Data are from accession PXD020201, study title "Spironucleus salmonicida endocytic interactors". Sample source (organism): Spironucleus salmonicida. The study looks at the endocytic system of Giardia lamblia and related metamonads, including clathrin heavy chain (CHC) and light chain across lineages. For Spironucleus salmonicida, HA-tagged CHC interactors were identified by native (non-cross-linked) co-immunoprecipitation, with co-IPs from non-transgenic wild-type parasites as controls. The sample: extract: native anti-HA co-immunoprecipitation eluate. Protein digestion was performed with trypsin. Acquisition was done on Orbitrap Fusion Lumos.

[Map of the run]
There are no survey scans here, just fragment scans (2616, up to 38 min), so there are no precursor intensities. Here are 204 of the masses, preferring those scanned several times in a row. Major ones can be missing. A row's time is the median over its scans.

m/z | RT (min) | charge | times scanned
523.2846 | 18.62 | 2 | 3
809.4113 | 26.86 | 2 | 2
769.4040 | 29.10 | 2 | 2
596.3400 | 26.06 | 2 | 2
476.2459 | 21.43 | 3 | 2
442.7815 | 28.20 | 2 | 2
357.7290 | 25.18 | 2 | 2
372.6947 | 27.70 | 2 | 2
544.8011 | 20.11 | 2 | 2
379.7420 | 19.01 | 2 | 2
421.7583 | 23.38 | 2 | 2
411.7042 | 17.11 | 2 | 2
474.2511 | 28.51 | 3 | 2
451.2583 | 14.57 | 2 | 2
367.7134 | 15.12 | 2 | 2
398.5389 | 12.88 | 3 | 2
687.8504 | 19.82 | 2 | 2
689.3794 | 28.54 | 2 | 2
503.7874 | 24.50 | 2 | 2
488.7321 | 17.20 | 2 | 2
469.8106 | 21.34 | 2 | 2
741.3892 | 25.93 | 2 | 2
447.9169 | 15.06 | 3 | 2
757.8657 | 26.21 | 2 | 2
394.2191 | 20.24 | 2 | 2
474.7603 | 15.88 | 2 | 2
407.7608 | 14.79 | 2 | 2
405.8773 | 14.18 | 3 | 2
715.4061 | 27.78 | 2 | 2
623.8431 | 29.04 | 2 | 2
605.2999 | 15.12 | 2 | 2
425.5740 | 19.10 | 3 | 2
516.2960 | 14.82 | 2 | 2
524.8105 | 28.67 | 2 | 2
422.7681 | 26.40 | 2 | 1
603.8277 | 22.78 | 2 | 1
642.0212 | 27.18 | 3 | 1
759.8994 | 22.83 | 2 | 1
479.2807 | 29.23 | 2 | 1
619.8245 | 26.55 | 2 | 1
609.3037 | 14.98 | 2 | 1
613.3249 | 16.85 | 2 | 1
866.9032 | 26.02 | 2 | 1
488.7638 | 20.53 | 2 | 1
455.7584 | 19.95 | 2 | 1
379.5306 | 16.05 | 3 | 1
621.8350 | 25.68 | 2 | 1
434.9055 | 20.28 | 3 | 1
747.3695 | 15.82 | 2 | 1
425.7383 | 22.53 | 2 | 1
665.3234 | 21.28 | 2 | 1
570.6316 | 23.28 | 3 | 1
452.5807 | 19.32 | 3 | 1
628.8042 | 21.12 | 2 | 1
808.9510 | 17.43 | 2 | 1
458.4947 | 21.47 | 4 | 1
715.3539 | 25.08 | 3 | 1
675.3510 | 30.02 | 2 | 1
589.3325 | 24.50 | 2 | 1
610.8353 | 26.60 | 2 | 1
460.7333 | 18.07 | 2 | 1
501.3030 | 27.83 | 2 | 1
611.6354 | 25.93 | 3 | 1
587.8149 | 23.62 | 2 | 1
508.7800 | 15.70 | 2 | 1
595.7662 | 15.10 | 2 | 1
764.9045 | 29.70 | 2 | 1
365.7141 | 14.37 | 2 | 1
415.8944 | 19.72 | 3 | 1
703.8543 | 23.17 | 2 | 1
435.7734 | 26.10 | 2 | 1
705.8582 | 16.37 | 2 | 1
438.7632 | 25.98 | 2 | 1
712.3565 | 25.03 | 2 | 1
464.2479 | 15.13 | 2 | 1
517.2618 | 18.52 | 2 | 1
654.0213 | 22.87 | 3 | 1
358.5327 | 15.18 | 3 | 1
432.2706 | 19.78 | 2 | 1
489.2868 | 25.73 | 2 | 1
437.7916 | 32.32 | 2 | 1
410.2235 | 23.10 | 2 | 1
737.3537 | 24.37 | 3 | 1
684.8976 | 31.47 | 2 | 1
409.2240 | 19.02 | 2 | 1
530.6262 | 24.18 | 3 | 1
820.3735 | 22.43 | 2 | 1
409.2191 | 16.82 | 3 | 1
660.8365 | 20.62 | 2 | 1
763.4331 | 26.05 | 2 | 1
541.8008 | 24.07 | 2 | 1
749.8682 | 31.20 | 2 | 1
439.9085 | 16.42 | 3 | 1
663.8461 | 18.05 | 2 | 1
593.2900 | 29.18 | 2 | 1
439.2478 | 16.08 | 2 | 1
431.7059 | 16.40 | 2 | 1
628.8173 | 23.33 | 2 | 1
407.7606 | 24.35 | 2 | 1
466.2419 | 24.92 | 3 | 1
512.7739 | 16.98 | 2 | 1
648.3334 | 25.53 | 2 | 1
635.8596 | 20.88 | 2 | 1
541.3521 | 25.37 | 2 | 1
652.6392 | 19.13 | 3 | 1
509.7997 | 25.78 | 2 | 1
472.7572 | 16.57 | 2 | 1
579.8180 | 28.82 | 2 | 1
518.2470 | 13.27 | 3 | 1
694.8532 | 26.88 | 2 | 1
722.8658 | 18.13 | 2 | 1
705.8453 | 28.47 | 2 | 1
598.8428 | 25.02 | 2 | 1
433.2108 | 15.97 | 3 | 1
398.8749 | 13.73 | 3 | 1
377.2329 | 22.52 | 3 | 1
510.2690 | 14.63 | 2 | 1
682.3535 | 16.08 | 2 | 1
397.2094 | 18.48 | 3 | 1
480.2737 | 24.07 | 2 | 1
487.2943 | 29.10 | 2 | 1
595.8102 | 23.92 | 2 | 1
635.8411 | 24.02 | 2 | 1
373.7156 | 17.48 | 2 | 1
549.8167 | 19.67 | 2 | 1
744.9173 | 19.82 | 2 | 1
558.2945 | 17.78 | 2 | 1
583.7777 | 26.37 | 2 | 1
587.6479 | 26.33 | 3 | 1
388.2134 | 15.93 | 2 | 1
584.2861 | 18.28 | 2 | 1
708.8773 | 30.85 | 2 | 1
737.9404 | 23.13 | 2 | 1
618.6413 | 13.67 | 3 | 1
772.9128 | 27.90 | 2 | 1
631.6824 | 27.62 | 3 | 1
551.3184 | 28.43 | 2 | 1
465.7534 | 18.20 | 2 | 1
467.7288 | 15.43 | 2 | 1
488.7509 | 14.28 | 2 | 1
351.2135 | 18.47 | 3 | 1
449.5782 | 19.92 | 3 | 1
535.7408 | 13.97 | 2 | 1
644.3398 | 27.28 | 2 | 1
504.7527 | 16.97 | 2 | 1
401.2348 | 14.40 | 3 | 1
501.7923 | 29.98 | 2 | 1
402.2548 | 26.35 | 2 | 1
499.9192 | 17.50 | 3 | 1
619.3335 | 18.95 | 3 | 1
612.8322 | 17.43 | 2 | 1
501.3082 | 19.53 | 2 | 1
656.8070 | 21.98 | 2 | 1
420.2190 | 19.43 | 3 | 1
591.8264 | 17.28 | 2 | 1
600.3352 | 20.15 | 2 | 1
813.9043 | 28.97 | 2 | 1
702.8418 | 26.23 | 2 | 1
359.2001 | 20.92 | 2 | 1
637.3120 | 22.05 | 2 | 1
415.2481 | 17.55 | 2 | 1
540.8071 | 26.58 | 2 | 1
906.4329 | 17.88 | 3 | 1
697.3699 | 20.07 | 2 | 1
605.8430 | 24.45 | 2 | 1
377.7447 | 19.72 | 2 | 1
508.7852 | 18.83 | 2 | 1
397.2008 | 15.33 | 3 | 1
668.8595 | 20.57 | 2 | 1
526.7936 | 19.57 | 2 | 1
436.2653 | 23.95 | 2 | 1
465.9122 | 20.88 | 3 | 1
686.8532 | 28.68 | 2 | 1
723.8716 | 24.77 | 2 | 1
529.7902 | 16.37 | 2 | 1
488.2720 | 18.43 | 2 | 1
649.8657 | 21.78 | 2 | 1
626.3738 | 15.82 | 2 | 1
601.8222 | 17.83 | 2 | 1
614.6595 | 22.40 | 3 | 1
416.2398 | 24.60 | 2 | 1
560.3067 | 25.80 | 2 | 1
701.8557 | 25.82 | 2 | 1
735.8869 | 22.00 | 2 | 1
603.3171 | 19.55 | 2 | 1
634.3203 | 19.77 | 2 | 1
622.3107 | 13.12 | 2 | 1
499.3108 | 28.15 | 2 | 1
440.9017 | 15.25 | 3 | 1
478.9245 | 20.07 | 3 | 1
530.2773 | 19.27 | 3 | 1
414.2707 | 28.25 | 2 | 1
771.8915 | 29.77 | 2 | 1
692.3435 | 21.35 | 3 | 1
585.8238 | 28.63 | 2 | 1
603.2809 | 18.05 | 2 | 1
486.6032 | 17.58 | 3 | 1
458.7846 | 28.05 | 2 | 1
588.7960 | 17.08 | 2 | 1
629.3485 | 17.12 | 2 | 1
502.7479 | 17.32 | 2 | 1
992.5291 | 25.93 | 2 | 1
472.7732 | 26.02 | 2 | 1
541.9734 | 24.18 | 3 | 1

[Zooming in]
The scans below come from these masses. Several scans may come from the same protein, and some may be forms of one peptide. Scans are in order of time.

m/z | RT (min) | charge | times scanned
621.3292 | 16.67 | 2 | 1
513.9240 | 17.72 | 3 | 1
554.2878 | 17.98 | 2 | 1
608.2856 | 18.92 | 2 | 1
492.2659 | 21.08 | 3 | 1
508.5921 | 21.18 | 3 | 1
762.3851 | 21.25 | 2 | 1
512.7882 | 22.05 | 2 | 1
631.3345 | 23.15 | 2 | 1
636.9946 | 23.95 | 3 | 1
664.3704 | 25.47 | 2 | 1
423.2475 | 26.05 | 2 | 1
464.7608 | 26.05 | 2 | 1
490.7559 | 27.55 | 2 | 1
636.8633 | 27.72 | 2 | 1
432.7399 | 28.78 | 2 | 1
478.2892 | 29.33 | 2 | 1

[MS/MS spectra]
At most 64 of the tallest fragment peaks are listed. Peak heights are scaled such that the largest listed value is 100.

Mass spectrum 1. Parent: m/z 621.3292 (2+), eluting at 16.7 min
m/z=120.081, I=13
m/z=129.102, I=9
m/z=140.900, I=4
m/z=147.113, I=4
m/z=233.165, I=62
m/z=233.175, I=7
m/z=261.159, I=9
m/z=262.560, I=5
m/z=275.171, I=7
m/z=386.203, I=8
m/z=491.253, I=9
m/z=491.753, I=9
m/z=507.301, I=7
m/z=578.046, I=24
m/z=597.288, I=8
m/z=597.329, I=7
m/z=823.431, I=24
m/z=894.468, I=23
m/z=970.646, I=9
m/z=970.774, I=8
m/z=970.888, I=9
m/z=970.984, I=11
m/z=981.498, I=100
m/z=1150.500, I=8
Best match: FISAYEKQQK
Confidence: strong, 95%
Close rivals: none
From: 5'-3' exoribonuclease 2 (SS50377_14399, V6LYE0)
Ion assignments:
m/z 147.113: y1+
m/z 275.171: y2+
m/z 823.431: y6+
m/z 894.468: y7+
m/z 981.498: y8+
m/z 491.253: y8++
m/z 261.159: b2+
m/z 129.102: y1-H2O+
m/z 386.203: y3-NH3+
m/z 233.165: a2+
m/z 120.081: imm. F
m/z 491.753: y8++ isotope

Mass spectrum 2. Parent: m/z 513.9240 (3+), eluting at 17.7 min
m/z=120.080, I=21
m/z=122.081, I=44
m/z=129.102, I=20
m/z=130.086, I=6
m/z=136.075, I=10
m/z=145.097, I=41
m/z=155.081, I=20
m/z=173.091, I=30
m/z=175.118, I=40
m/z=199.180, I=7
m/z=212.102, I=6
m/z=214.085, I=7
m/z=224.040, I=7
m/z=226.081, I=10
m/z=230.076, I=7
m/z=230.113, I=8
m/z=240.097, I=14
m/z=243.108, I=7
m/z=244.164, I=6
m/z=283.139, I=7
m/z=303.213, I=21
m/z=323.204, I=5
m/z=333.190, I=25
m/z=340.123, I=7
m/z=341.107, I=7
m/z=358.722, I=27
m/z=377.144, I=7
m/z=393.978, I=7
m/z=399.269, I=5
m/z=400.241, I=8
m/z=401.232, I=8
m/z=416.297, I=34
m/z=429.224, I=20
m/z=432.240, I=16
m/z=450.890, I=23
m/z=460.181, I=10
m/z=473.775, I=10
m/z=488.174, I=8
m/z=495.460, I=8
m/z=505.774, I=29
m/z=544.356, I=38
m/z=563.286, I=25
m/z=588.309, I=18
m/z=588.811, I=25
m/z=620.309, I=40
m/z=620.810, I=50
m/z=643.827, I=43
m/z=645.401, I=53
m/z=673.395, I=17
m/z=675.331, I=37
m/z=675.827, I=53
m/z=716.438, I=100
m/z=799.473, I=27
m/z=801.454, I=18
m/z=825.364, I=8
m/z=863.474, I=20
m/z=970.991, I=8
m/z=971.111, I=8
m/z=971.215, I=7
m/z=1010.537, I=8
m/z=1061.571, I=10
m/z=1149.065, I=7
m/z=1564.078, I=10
Best match: ATQNDFM(+15.99)ATQLKR
Confidence: very strong, 99%
Close rivals: none
From: Ribosomal protein L3 (SS50377_14282, V6LM36)
Ion assignments:
m/z 175.118: y1+
m/z 303.213: y2+
m/z 416.297: y3+
m/z 544.356: y4+
m/z 645.401: y5+
m/z 323.204: y5++
m/z 716.438: y6+
m/z 358.722: y6++
m/z 863.474: y7+
m/z 432.240: y7++
m/z 1010.537: y8+
m/z 505.774: y8++
m/z 563.286: y9++
m/z 620.309: y10++
m/z 173.091: b2+
m/z 399.269: y3-NH3+
m/z 799.473: y7-CH4SO+
m/z 400.241: y7-CH4SO++
m/z 473.775: y8-CH4SO++
m/z 1061.571: y9-CH4SO+
m/z 588.309: y10-CH4SO++
m/z 675.331: y11-H2O++
m/z 675.827: y11-NH3++
m/z 155.081: b2-H2O+
m/z 283.139: b3-H2O+
m/z 145.097: a2+
m/z 212.102: internal-TQ-H2O
m/z 230.076: internal-ND
m/z 230.113: internal-TQ
m/z 243.108: internal-QN
m/z 377.144: internal-NDF
m/z 120.080: imm. F
m/z 588.811: y10-CH4SO++ isotope
m/z 620.810: y10++ isotope

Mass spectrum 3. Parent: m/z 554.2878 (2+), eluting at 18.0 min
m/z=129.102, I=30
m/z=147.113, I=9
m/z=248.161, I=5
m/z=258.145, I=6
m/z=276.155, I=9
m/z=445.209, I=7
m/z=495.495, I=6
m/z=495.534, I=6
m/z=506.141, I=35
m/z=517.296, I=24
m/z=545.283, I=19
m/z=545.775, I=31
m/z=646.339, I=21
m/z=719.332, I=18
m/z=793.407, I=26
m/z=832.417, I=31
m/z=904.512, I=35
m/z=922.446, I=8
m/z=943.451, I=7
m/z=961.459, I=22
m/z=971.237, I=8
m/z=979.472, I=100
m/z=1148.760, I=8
Best match: KGEFEAGLEK
Confidence: very strong, 99%
Close rivals: none
From: Eukaryotic peptide chain release factor GTP-binding subunit (SS50377_16938, V6LR73)
Ion assignments:
m/z 147.113: y1+
m/z 276.155: y2+
m/z 517.296: y5+
m/z 646.339: y6+
m/z 793.407: y7+
m/z 922.446: y8+
m/z 979.472: y9+
m/z 719.332: b7+
m/z 832.417: b8+
m/z 961.459: b9+
m/z 129.102: y1-H2O+
m/z 258.145: y2-H2O+
m/z 445.209: b4-NH3+
m/z 943.451: b9-H2O+
m/z 545.283: parent-H2O++
m/z 545.775: parent-NH3++

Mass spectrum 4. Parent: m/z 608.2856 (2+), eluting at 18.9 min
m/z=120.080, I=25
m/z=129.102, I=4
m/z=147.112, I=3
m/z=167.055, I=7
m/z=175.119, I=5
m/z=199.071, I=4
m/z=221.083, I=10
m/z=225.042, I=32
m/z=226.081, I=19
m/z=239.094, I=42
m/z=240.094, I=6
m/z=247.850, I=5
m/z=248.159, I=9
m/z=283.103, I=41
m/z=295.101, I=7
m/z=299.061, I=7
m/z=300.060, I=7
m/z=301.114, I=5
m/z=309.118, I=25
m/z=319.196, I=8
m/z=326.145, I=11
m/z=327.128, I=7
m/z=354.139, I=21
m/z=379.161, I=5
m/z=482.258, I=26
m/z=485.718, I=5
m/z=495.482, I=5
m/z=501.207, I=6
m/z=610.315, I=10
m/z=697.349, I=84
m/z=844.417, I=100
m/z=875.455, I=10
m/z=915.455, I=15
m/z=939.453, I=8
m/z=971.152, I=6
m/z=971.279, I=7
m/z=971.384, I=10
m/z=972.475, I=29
Best match: ENGAFSQYATK
Confidence: very strong, 99%
Close rivals: none
From: Ribosomal protein L3 (SS50377_14282, V6LM36)
Ion assignments:
m/z 147.112: y1+
m/z 248.159: y2+
m/z 319.196: y3+
m/z 482.258: y4+
m/z 610.315: y5+
m/z 697.349: y6+
m/z 844.417: y7+
m/z 915.455: y8+
m/z 972.475: y9+
m/z 301.114: b3+
m/z 129.102: y1-H2O+
m/z 226.081: b2-H2O+
m/z 283.103: b3-H2O+
m/z 354.139: b4-H2O+
m/z 501.207: b5-H2O+
m/z 379.161: internal-SQY
m/z 120.080: imm. F

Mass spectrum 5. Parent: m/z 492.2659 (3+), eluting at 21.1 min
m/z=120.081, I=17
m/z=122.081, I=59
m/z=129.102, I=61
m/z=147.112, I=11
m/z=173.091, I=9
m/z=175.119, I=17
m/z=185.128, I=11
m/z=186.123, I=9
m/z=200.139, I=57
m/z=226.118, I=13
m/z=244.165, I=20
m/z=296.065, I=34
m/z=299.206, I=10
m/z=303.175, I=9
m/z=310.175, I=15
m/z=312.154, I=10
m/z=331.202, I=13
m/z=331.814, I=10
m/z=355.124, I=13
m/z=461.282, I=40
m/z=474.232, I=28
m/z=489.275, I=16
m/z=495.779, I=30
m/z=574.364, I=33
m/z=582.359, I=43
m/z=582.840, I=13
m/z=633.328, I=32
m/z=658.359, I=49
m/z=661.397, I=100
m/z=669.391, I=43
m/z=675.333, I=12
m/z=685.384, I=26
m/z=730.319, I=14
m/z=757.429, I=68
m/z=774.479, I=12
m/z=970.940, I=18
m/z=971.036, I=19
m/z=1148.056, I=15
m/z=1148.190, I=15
Best match: QDQIDTISITKGR
Confidence: very strong, 99%
Close rivals: none
From: Ribosomal protein L3 (SS50377_14282, V6LM36)
Ion assignments:
m/z 175.119: y1+
m/z 461.282: y4+
m/z 574.364: y5+
m/z 661.397: y6+
m/z 331.202: y6++
m/z 774.479: y7+
m/z 495.779: y9++
m/z 355.124: b3-NH3+

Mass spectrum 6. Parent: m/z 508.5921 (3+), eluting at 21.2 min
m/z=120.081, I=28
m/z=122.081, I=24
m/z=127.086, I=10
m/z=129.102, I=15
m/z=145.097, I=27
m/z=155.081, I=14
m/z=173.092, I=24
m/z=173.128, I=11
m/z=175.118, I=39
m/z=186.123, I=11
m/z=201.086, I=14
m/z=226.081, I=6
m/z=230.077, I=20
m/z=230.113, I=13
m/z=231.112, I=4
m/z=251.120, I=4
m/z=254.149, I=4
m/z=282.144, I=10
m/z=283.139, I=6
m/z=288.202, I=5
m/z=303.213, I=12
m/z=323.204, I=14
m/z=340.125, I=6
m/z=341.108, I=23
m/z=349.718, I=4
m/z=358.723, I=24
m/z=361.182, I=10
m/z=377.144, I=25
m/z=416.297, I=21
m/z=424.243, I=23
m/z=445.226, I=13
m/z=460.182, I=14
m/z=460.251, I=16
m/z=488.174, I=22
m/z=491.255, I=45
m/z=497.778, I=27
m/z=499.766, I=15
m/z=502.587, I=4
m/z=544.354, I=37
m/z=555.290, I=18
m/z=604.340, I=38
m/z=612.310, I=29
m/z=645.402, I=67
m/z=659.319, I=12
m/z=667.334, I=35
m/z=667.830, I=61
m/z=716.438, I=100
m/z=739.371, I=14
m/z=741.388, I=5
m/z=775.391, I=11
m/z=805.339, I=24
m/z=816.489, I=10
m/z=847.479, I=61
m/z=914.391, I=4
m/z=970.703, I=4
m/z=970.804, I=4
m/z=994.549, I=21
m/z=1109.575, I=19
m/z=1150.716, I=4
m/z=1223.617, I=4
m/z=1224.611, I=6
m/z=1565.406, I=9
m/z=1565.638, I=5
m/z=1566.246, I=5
Against scan 2, the neutral mass is about 16.00 Da lighter. Shared peaks include scan 2's y1+, y2+, y3+, y4+, y5+, y5++, y6+ and y6++. Shifted by that mass, divided by the ion's charge: scan 2's y7+ to 847.479, y7++ to 424.243, y8+ to 994.549, y8++ to 497.778, y9++ to 555.290.
Best match: ATQNDFMATQLKR
Confidence: very strong, 99%
Close rivals: none
From: Ribosomal protein L3 (SS50377_14282, V6LM36)
Ion assignments:
m/z 175.118: y1+
m/z 303.213: y2+
m/z 416.297: y3+
m/z 544.354: y4+
m/z 645.402: y5+
m/z 323.204: y5++
m/z 716.438: y6+
m/z 358.723: y6++
m/z 847.479: y7+
m/z 424.243: y7++
m/z 994.549: y8+
m/z 497.778: y8++
m/z 1109.575: y9+
m/z 555.290: y9++
m/z 1223.617: y10+
m/z 612.310: y10++
m/z 173.092: b2+
m/z 349.718: y6-H2O++
m/z 667.334: y11-H2O++
m/z 667.830: y11-NH3++
m/z 155.081: b2-H2O+
m/z 283.139: b3-H2O+
m/z 145.097: a2+
m/z 502.587: parent-H2O+++
m/z 230.077: internal-ND
m/z 230.113: internal-TQ
m/z 377.144: internal-NDF
m/z 120.081: imm. F
m/z 1224.611: y10+ isotope

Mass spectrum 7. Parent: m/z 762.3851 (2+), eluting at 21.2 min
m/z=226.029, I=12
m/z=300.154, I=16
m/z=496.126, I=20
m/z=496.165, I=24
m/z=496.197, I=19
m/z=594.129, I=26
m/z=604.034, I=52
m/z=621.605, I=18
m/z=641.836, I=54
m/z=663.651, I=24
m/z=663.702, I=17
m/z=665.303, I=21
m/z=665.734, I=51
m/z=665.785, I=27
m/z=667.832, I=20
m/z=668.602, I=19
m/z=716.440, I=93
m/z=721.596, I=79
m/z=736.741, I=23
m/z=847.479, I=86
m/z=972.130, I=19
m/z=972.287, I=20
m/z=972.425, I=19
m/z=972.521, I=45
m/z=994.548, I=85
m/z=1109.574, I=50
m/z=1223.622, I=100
Same neutral mass as scan 6, at another charge and at about the same time. The peaks in common include that scan's y6+, y7+, y8+, y9+ and y10+.
Best match: ATQNDFMATQLKR
Confidence: strong, 90%
Close rivals: none
From: Ribosomal protein L3 (SS50377_14282, V6LM36)
Ion assignments:
m/z 716.440: y6+
m/z 847.479: y7+
m/z 994.548: y8+
m/z 1109.574: y9+
m/z 1223.622: y10+
m/z 667.832: y11-NH3++

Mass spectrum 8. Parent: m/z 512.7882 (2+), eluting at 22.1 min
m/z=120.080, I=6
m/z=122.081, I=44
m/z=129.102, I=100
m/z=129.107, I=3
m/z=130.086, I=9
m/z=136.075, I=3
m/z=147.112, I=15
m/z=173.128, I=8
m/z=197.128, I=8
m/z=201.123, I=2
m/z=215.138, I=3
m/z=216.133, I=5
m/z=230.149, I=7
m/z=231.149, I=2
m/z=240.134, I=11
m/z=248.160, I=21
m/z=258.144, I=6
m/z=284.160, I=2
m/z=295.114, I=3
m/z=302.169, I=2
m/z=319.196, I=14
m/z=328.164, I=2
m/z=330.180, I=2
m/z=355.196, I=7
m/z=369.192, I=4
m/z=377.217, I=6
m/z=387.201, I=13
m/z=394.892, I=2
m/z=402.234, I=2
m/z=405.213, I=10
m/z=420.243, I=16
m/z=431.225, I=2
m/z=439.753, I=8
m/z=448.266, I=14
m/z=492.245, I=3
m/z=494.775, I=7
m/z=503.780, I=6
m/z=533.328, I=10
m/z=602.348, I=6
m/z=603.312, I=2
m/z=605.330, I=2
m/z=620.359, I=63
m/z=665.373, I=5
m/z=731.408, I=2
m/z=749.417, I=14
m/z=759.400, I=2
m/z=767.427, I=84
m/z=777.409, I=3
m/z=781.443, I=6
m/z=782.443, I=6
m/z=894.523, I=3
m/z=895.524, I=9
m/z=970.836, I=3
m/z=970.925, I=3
Best match: (+42.01)-SKFSLTATK
Confidence: very strong, 99%
Close rivals: none
From: Eukaryotic peptide chain release factor GTP-binding subunit (SS50377_16938, V6LR73)
Ion assignments:
m/z 147.112: y1+
m/z 248.160: y2+
m/z 319.196: y3+
m/z 420.243: y4+
m/z 533.328: y5+
m/z 620.359: y6+
m/z 767.427: y7+
m/z 895.524: y8+
m/z 448.266: y8++
m/z 258.144: b2+
m/z 405.213: b3+
m/z 492.245: b4+
m/z 605.330: b5+
m/z 777.409: b7+
m/z 129.102: y1-H2O+
m/z 130.086: y1-NH3+
m/z 302.169: y3-NH3+
m/z 402.234: y4-H2O+
m/z 602.348: y6-H2O+
m/z 749.417: y7-H2O+
m/z 439.753: y8-NH3++
m/z 240.134: b2-H2O+
m/z 387.201: b3-H2O+
m/z 759.400: b7-H2O+
m/z 431.225: b8-NH3++
m/z 230.149: a2+
m/z 377.217: a3+
m/z 503.780: parent-H2O++
m/z 173.128: internal-SL-CO
m/z 197.128: internal-LT-H2O
m/z 201.123: internal-SL
m/z 215.138: internal-LT
m/z 120.080: imm. F

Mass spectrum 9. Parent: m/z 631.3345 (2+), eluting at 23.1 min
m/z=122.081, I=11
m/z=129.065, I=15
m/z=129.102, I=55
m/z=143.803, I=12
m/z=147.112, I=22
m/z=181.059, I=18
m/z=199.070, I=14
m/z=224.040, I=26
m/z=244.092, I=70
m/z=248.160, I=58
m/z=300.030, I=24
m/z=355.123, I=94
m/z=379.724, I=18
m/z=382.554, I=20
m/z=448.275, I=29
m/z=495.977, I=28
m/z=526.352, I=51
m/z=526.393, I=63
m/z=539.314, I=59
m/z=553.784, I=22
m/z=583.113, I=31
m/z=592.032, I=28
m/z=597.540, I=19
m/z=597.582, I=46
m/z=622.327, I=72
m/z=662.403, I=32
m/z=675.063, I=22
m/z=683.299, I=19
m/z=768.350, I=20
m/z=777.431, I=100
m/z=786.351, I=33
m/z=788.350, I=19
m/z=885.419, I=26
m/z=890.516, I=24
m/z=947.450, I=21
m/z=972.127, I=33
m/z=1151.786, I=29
Best match: QDQIDTISITK
Confidence: very strong, 99%
Close rivals: none
From: Ribosomal protein L3 (SS50377_14282, V6LM36)
Ion assignments:
m/z 147.112: y1+
m/z 248.160: y2+
m/z 448.275: y4+
m/z 662.403: y6+
m/z 777.431: y7+
m/z 890.516: y8+
m/z 244.092: b2+
m/z 129.102: y1-H2O+
m/z 355.123: b3-NH3+
m/z 683.299: b6-H2O+
m/z 622.327: parent-H2O++

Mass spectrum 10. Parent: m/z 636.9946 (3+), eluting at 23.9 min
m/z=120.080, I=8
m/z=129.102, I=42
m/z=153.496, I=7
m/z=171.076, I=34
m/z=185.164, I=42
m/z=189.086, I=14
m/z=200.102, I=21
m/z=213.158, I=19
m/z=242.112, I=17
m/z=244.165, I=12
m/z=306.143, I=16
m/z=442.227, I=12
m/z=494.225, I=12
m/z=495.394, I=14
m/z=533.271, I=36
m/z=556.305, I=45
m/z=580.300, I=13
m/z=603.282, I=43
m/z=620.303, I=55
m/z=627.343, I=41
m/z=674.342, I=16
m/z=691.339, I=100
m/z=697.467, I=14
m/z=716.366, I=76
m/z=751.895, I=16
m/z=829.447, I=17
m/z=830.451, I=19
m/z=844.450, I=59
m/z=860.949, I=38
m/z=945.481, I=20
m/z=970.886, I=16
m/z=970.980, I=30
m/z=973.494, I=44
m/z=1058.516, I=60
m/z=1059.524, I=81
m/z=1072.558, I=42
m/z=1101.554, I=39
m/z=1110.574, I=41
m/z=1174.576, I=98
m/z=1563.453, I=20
Best match: TSAFSLKPAESVASAM(+15.99)APK
Confidence: strong, 90%
Close rivals: none
From: Eukaryotic peptide chain release factor GTP-binding subunit (SS50377_16938, V6LR73)
Ion assignments:
m/z 244.165: y2+
m/z 533.271: y5+
m/z 620.303: y6+
m/z 691.339: y7+
m/z 1174.576: y12+
m/z 751.895: y15++
m/z 860.949: y17++
m/z 189.086: b2+
m/z 494.225: b5+
m/z 129.102: y1-H2O+
m/z 556.305: y6-CH4SO+
m/z 603.282: y6-NH3+
m/z 627.343: y7-CH4SO+
m/z 1059.524: y11-H2O+
m/z 1110.574: y12-CH4SO+
m/z 171.076: b2-H2O+
m/z 242.112: b3-H2O+
m/z 1101.554: b11-H2O+
m/z 306.143: internal-SAF
m/z 120.080: imm. F
Likely co-fragmented peptide: LVNDILNENAR, charge 2, m/z 635.84; its peaks: b2+ 213.158, b4+ 442.227, y6+ 716.366, y7+ 829.447, y9+ 1058.516

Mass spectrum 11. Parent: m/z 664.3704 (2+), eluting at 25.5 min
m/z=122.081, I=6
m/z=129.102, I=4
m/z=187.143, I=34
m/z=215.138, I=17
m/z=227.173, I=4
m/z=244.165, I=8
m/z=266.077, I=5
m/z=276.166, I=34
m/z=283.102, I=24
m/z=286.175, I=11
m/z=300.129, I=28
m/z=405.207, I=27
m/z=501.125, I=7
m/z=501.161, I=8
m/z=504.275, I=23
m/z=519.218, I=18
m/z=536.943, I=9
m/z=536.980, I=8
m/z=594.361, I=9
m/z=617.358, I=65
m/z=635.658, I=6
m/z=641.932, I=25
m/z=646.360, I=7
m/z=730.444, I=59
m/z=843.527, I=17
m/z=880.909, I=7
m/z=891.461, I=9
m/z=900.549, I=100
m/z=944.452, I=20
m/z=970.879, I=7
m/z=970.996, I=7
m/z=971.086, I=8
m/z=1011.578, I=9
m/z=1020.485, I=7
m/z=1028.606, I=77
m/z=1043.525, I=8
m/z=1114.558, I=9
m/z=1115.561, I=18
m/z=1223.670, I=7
Best match: NGQQGLILVETR
Confidence: very strong, 99%
Close rivals: none
From: Eukaryotic peptide chain release factor GTP-binding subunit (SS50377_16938, V6LR73)
Ion assignments:
m/z 276.166: y2+
m/z 405.207: y3+
m/z 504.275: y4+
m/z 617.358: y5+
m/z 730.444: y6+
m/z 843.527: y7+
m/z 900.549: y8+
m/z 1028.606: y9+
m/z 300.129: b3+
m/z 1011.578: y9-NH3+
m/z 283.102: b3-NH3+
m/z 227.173: internal-LI

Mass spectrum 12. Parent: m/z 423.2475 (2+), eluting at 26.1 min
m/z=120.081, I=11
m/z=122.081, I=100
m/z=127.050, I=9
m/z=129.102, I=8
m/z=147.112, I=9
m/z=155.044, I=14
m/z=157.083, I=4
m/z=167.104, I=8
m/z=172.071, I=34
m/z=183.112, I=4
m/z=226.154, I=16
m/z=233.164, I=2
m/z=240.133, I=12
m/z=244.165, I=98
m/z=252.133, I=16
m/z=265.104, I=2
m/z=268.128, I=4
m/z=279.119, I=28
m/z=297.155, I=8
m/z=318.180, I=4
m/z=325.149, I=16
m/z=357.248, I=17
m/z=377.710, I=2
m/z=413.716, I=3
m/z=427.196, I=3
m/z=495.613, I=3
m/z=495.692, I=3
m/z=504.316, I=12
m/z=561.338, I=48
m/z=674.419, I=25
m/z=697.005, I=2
Best match: GNLGFLPK
Confidence: very strong, 99%
Close rivals: none
From: Ribosomal protein L3 (SS50377_14282, V6LM36)
Ion assignments:
m/z 147.112: y1+
m/z 244.165: y2+
m/z 357.248: y3+
m/z 504.316: y4+
m/z 561.338: y5+
m/z 674.419: y6+
m/z 172.071: b2+
m/z 129.102: y1-H2O+
m/z 226.154: y2-H2O+
m/z 155.044: b2-NH3+
m/z 268.128: b3-NH3+
m/z 325.149: b4-NH3+
m/z 318.180: internal-LGF
m/z 120.081: imm. F

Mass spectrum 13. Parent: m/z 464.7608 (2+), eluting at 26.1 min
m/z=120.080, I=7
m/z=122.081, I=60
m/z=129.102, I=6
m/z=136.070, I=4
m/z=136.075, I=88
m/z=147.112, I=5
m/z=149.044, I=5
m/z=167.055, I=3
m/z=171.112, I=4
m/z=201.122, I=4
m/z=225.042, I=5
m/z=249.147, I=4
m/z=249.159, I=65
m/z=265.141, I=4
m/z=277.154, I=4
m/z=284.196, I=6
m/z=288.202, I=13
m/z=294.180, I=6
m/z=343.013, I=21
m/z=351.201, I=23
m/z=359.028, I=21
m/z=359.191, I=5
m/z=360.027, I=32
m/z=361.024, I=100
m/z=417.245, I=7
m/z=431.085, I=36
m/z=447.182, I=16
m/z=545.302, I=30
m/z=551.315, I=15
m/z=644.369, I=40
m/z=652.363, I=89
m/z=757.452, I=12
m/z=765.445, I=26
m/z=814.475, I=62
Best match: YLTSIGFK
Confidence: very strong, 99%
Close rivals: none
From: Eukaryotic peptide chain release factor GTP-binding subunit (SS50377_16938, V6LR73)
Ion assignments:
m/z 147.112: y1+
m/z 294.180: y2+
m/z 351.201: y3+
m/z 551.315: y5+
m/z 652.363: y6+
m/z 765.445: y7+
m/z 277.154: b2+
m/z 129.102: y1-H2O+
m/z 249.159: a2+
m/z 359.191: internal-TSIG
m/z 120.080: imm. F
m/z 136.075: imm. Y
Likely co-fragmented peptide: IGLVQELR, charge 2, m/z 464.28; its peaks: b2+ 171.112, b3+ 284.196, y2+ 288.202, y3+ 417.245, y4+ 545.302, y5+ 644.369, y6+ 757.452, y7+ 814.475

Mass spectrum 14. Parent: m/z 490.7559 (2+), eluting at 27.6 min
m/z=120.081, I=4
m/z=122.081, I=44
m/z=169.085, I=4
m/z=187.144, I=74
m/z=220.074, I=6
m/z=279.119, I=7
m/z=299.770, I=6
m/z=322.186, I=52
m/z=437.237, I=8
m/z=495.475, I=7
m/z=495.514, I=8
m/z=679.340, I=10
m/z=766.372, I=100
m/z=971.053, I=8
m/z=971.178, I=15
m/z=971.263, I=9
Best match: TLSLEDFR
Confidence: strong, 90%
Close rivals: none
From: Dynein heavy chain (SS50377_15593, V6LJN2)
Ion assignments:
m/z 322.186: y2+
m/z 679.340: y5+
m/z 766.372: y6+
m/z 187.144: a2+
m/z 120.081: imm. F

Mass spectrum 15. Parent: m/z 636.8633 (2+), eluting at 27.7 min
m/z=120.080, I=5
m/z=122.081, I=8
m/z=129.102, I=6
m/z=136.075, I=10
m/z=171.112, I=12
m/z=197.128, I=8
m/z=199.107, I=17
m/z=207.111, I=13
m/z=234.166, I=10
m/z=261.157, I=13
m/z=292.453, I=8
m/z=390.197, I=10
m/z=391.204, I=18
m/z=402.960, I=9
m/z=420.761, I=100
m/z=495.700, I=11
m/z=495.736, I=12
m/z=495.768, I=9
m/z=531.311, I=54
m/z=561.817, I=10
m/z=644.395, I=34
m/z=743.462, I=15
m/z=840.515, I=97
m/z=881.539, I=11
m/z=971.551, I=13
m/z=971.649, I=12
Best match: AYPTPVLPLSSK
Confidence: strong, 90%
Close rivals: none
From: Dynein heavy chain (SS50377_15593, V6LJN2)
Ion assignments:
m/z 531.311: y5+
m/z 644.395: y6+
m/z 743.462: y7+
m/z 840.515: y8+
m/z 420.761: y8++
m/z 129.102: y1-H2O+
m/z 207.111: a2+
m/z 171.112: internal-PT-CO
m/z 197.128: internal-PV
m/z 199.107: internal-PT
m/z 136.075: imm. Y

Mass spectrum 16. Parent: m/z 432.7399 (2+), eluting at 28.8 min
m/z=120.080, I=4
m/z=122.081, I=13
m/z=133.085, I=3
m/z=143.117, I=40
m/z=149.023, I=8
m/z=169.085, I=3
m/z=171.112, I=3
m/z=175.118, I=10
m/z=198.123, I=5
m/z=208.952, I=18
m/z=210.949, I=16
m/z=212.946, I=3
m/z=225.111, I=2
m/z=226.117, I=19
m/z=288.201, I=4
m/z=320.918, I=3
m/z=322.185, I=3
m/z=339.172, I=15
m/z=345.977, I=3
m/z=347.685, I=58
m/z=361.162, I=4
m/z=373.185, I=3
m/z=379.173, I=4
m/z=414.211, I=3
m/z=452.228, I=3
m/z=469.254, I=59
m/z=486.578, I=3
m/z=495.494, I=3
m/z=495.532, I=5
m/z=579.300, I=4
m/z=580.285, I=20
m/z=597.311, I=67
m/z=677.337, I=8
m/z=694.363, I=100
Best match: GIPQFFR
Confidence: very strong, 99%
Close rivals: none
From: 5'-3' exoribonuclease 2 (SS50377_14399, V6LYE0)
Ion assignments:
m/z 175.118: y1+
m/z 322.185: y2+
m/z 469.254: y3+
m/z 597.311: y4+
m/z 694.363: y5+
m/z 347.685: y5++
m/z 171.112: b2+
m/z 452.228: y3-NH3+
m/z 579.300: y4-H2O+
m/z 580.285: y4-NH3+
m/z 677.337: y5-NH3+
m/z 339.172: y5-NH3++
m/z 143.117: a2+
m/z 198.123: internal-PQ-CO
m/z 226.117: internal-PQ
m/z 373.185: internal-PQF
m/z 120.080: imm. F

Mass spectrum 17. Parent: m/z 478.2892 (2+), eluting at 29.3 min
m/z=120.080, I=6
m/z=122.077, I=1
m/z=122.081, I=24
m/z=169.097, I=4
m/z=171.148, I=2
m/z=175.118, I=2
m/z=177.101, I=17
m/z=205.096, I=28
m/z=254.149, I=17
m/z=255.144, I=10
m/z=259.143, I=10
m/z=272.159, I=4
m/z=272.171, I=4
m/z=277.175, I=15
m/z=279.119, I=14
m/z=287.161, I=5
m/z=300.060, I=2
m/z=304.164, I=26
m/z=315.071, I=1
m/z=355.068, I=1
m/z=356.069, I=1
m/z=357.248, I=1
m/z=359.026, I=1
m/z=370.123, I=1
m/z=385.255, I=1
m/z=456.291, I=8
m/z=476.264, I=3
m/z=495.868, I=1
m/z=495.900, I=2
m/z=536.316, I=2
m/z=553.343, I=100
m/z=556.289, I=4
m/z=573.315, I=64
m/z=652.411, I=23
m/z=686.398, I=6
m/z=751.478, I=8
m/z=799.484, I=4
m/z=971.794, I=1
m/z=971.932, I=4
Best match: GFVVPALPR
Confidence: very strong, 99%
Close rivals: none
From: CCT-theta (SS50377_13452, V6M0I9)
Ion assignments:
m/z 175.118: y1+
m/z 272.171: y2+
m/z 385.255: y3+
m/z 456.291: y4+
m/z 553.343: y5+
m/z 277.175: y5++
m/z 652.411: y6+
m/z 751.478: y7+
m/z 205.096: b2+
m/z 304.164: b3+
m/z 255.144: y2-NH3+
m/z 536.316: y5-NH3+
m/z 177.101: a2+
m/z 169.097: internal-PA
m/z 120.080: imm. F
Likely co-fragmented peptide: ASLIPGMLR, charge 2, m/z 479.28; its peaks: b3+ 272.159, y4+ 476.264, y5+ 573.315, y6+ 686.398, y7+ 799.484

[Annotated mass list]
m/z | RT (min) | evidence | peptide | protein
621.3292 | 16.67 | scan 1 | FISAYEKQQK | 5'-3' exoribonuclease 2 (V6LYE0)
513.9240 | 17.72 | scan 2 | ATQNDFM(+15.99)ATQLKR | Ribosomal protein L3 (V6LM36)
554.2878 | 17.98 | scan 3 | KGEFEAGLEK | Eukaryotic peptide chain release factor GTP-binding subunit (V6LR73)
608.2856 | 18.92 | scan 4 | ENGAFSQYATK | Ribosomal protein L3 (V6LM36)
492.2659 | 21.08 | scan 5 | QDQIDTISITKGR | Ribosomal protein L3 (V6LM36)
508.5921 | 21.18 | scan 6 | ATQNDFMATQLKR | Ribosomal protein L3 (V6LM36)
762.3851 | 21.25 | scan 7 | ATQNDFMATQLKR | Ribosomal protein L3 (V6LM36)
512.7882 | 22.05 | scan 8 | (+42.01)-SKFSLTATK | Eukaryotic peptide chain release factor GTP-binding subunit (V6LR73)
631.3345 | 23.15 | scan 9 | QDQIDTISITK | Ribosomal protein L3 (V6LM36)
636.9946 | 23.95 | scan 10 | TSAFSLKPAESVASAM(+15.99)APK | Eukaryotic peptide chain release factor GTP-binding subunit (V6LR73)
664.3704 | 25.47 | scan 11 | NGQQGLILVETR | Eukaryotic peptide chain release factor GTP-binding subunit (V6LR73)
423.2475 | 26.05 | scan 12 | GNLGFLPK | Ribosomal protein L3 (V6LM36)
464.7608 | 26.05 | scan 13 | YLTSIGFK | Eukaryotic peptide chain release factor GTP-binding subunit (V6LR73)
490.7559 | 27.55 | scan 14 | TLSLEDFR | Dynein heavy chain (V6LJN2)
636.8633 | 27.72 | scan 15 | AYPTPVLPLSSK | Dynein heavy chain (V6LJN2)
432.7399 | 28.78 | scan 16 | GIPQFFR | 5'-3' exoribonuclease 2 (V6LYE0)
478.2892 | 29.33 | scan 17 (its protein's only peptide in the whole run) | GFVVPALPR | CCT-theta (V6M0I9) (rests on one peptide)

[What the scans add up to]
- Scans 1 and 16: 2 peptides of 5'-3' exoribonuclease 2 (SS50377_14399, V6LYE0). These scans cover residues 2-8 and 96-105 of its 762 residues.
- Scans 2, 4, 5, 6, 7, 9 and 12: 5 peptides of Ribosomal protein L3 (SS50377_14282, V6LM36). These scans cover residues 12-19, 126-149 and 211-223 of its 383 residues.
- Scans 3, 8, 10, 11 and 13: 5 peptides of Eukaryotic peptide chain release factor GTP-binding subunit (SS50377_16938, V6LR73). These scans cover residues 2-29, 234-243, 291-298 and 501-512 of its 551 residues.
- Scans 14 and 15: 2 peptides of Dynein heavy chain (SS50377_15593, V6LJN2). These scans cover residues 405-424 of its 4677 residues.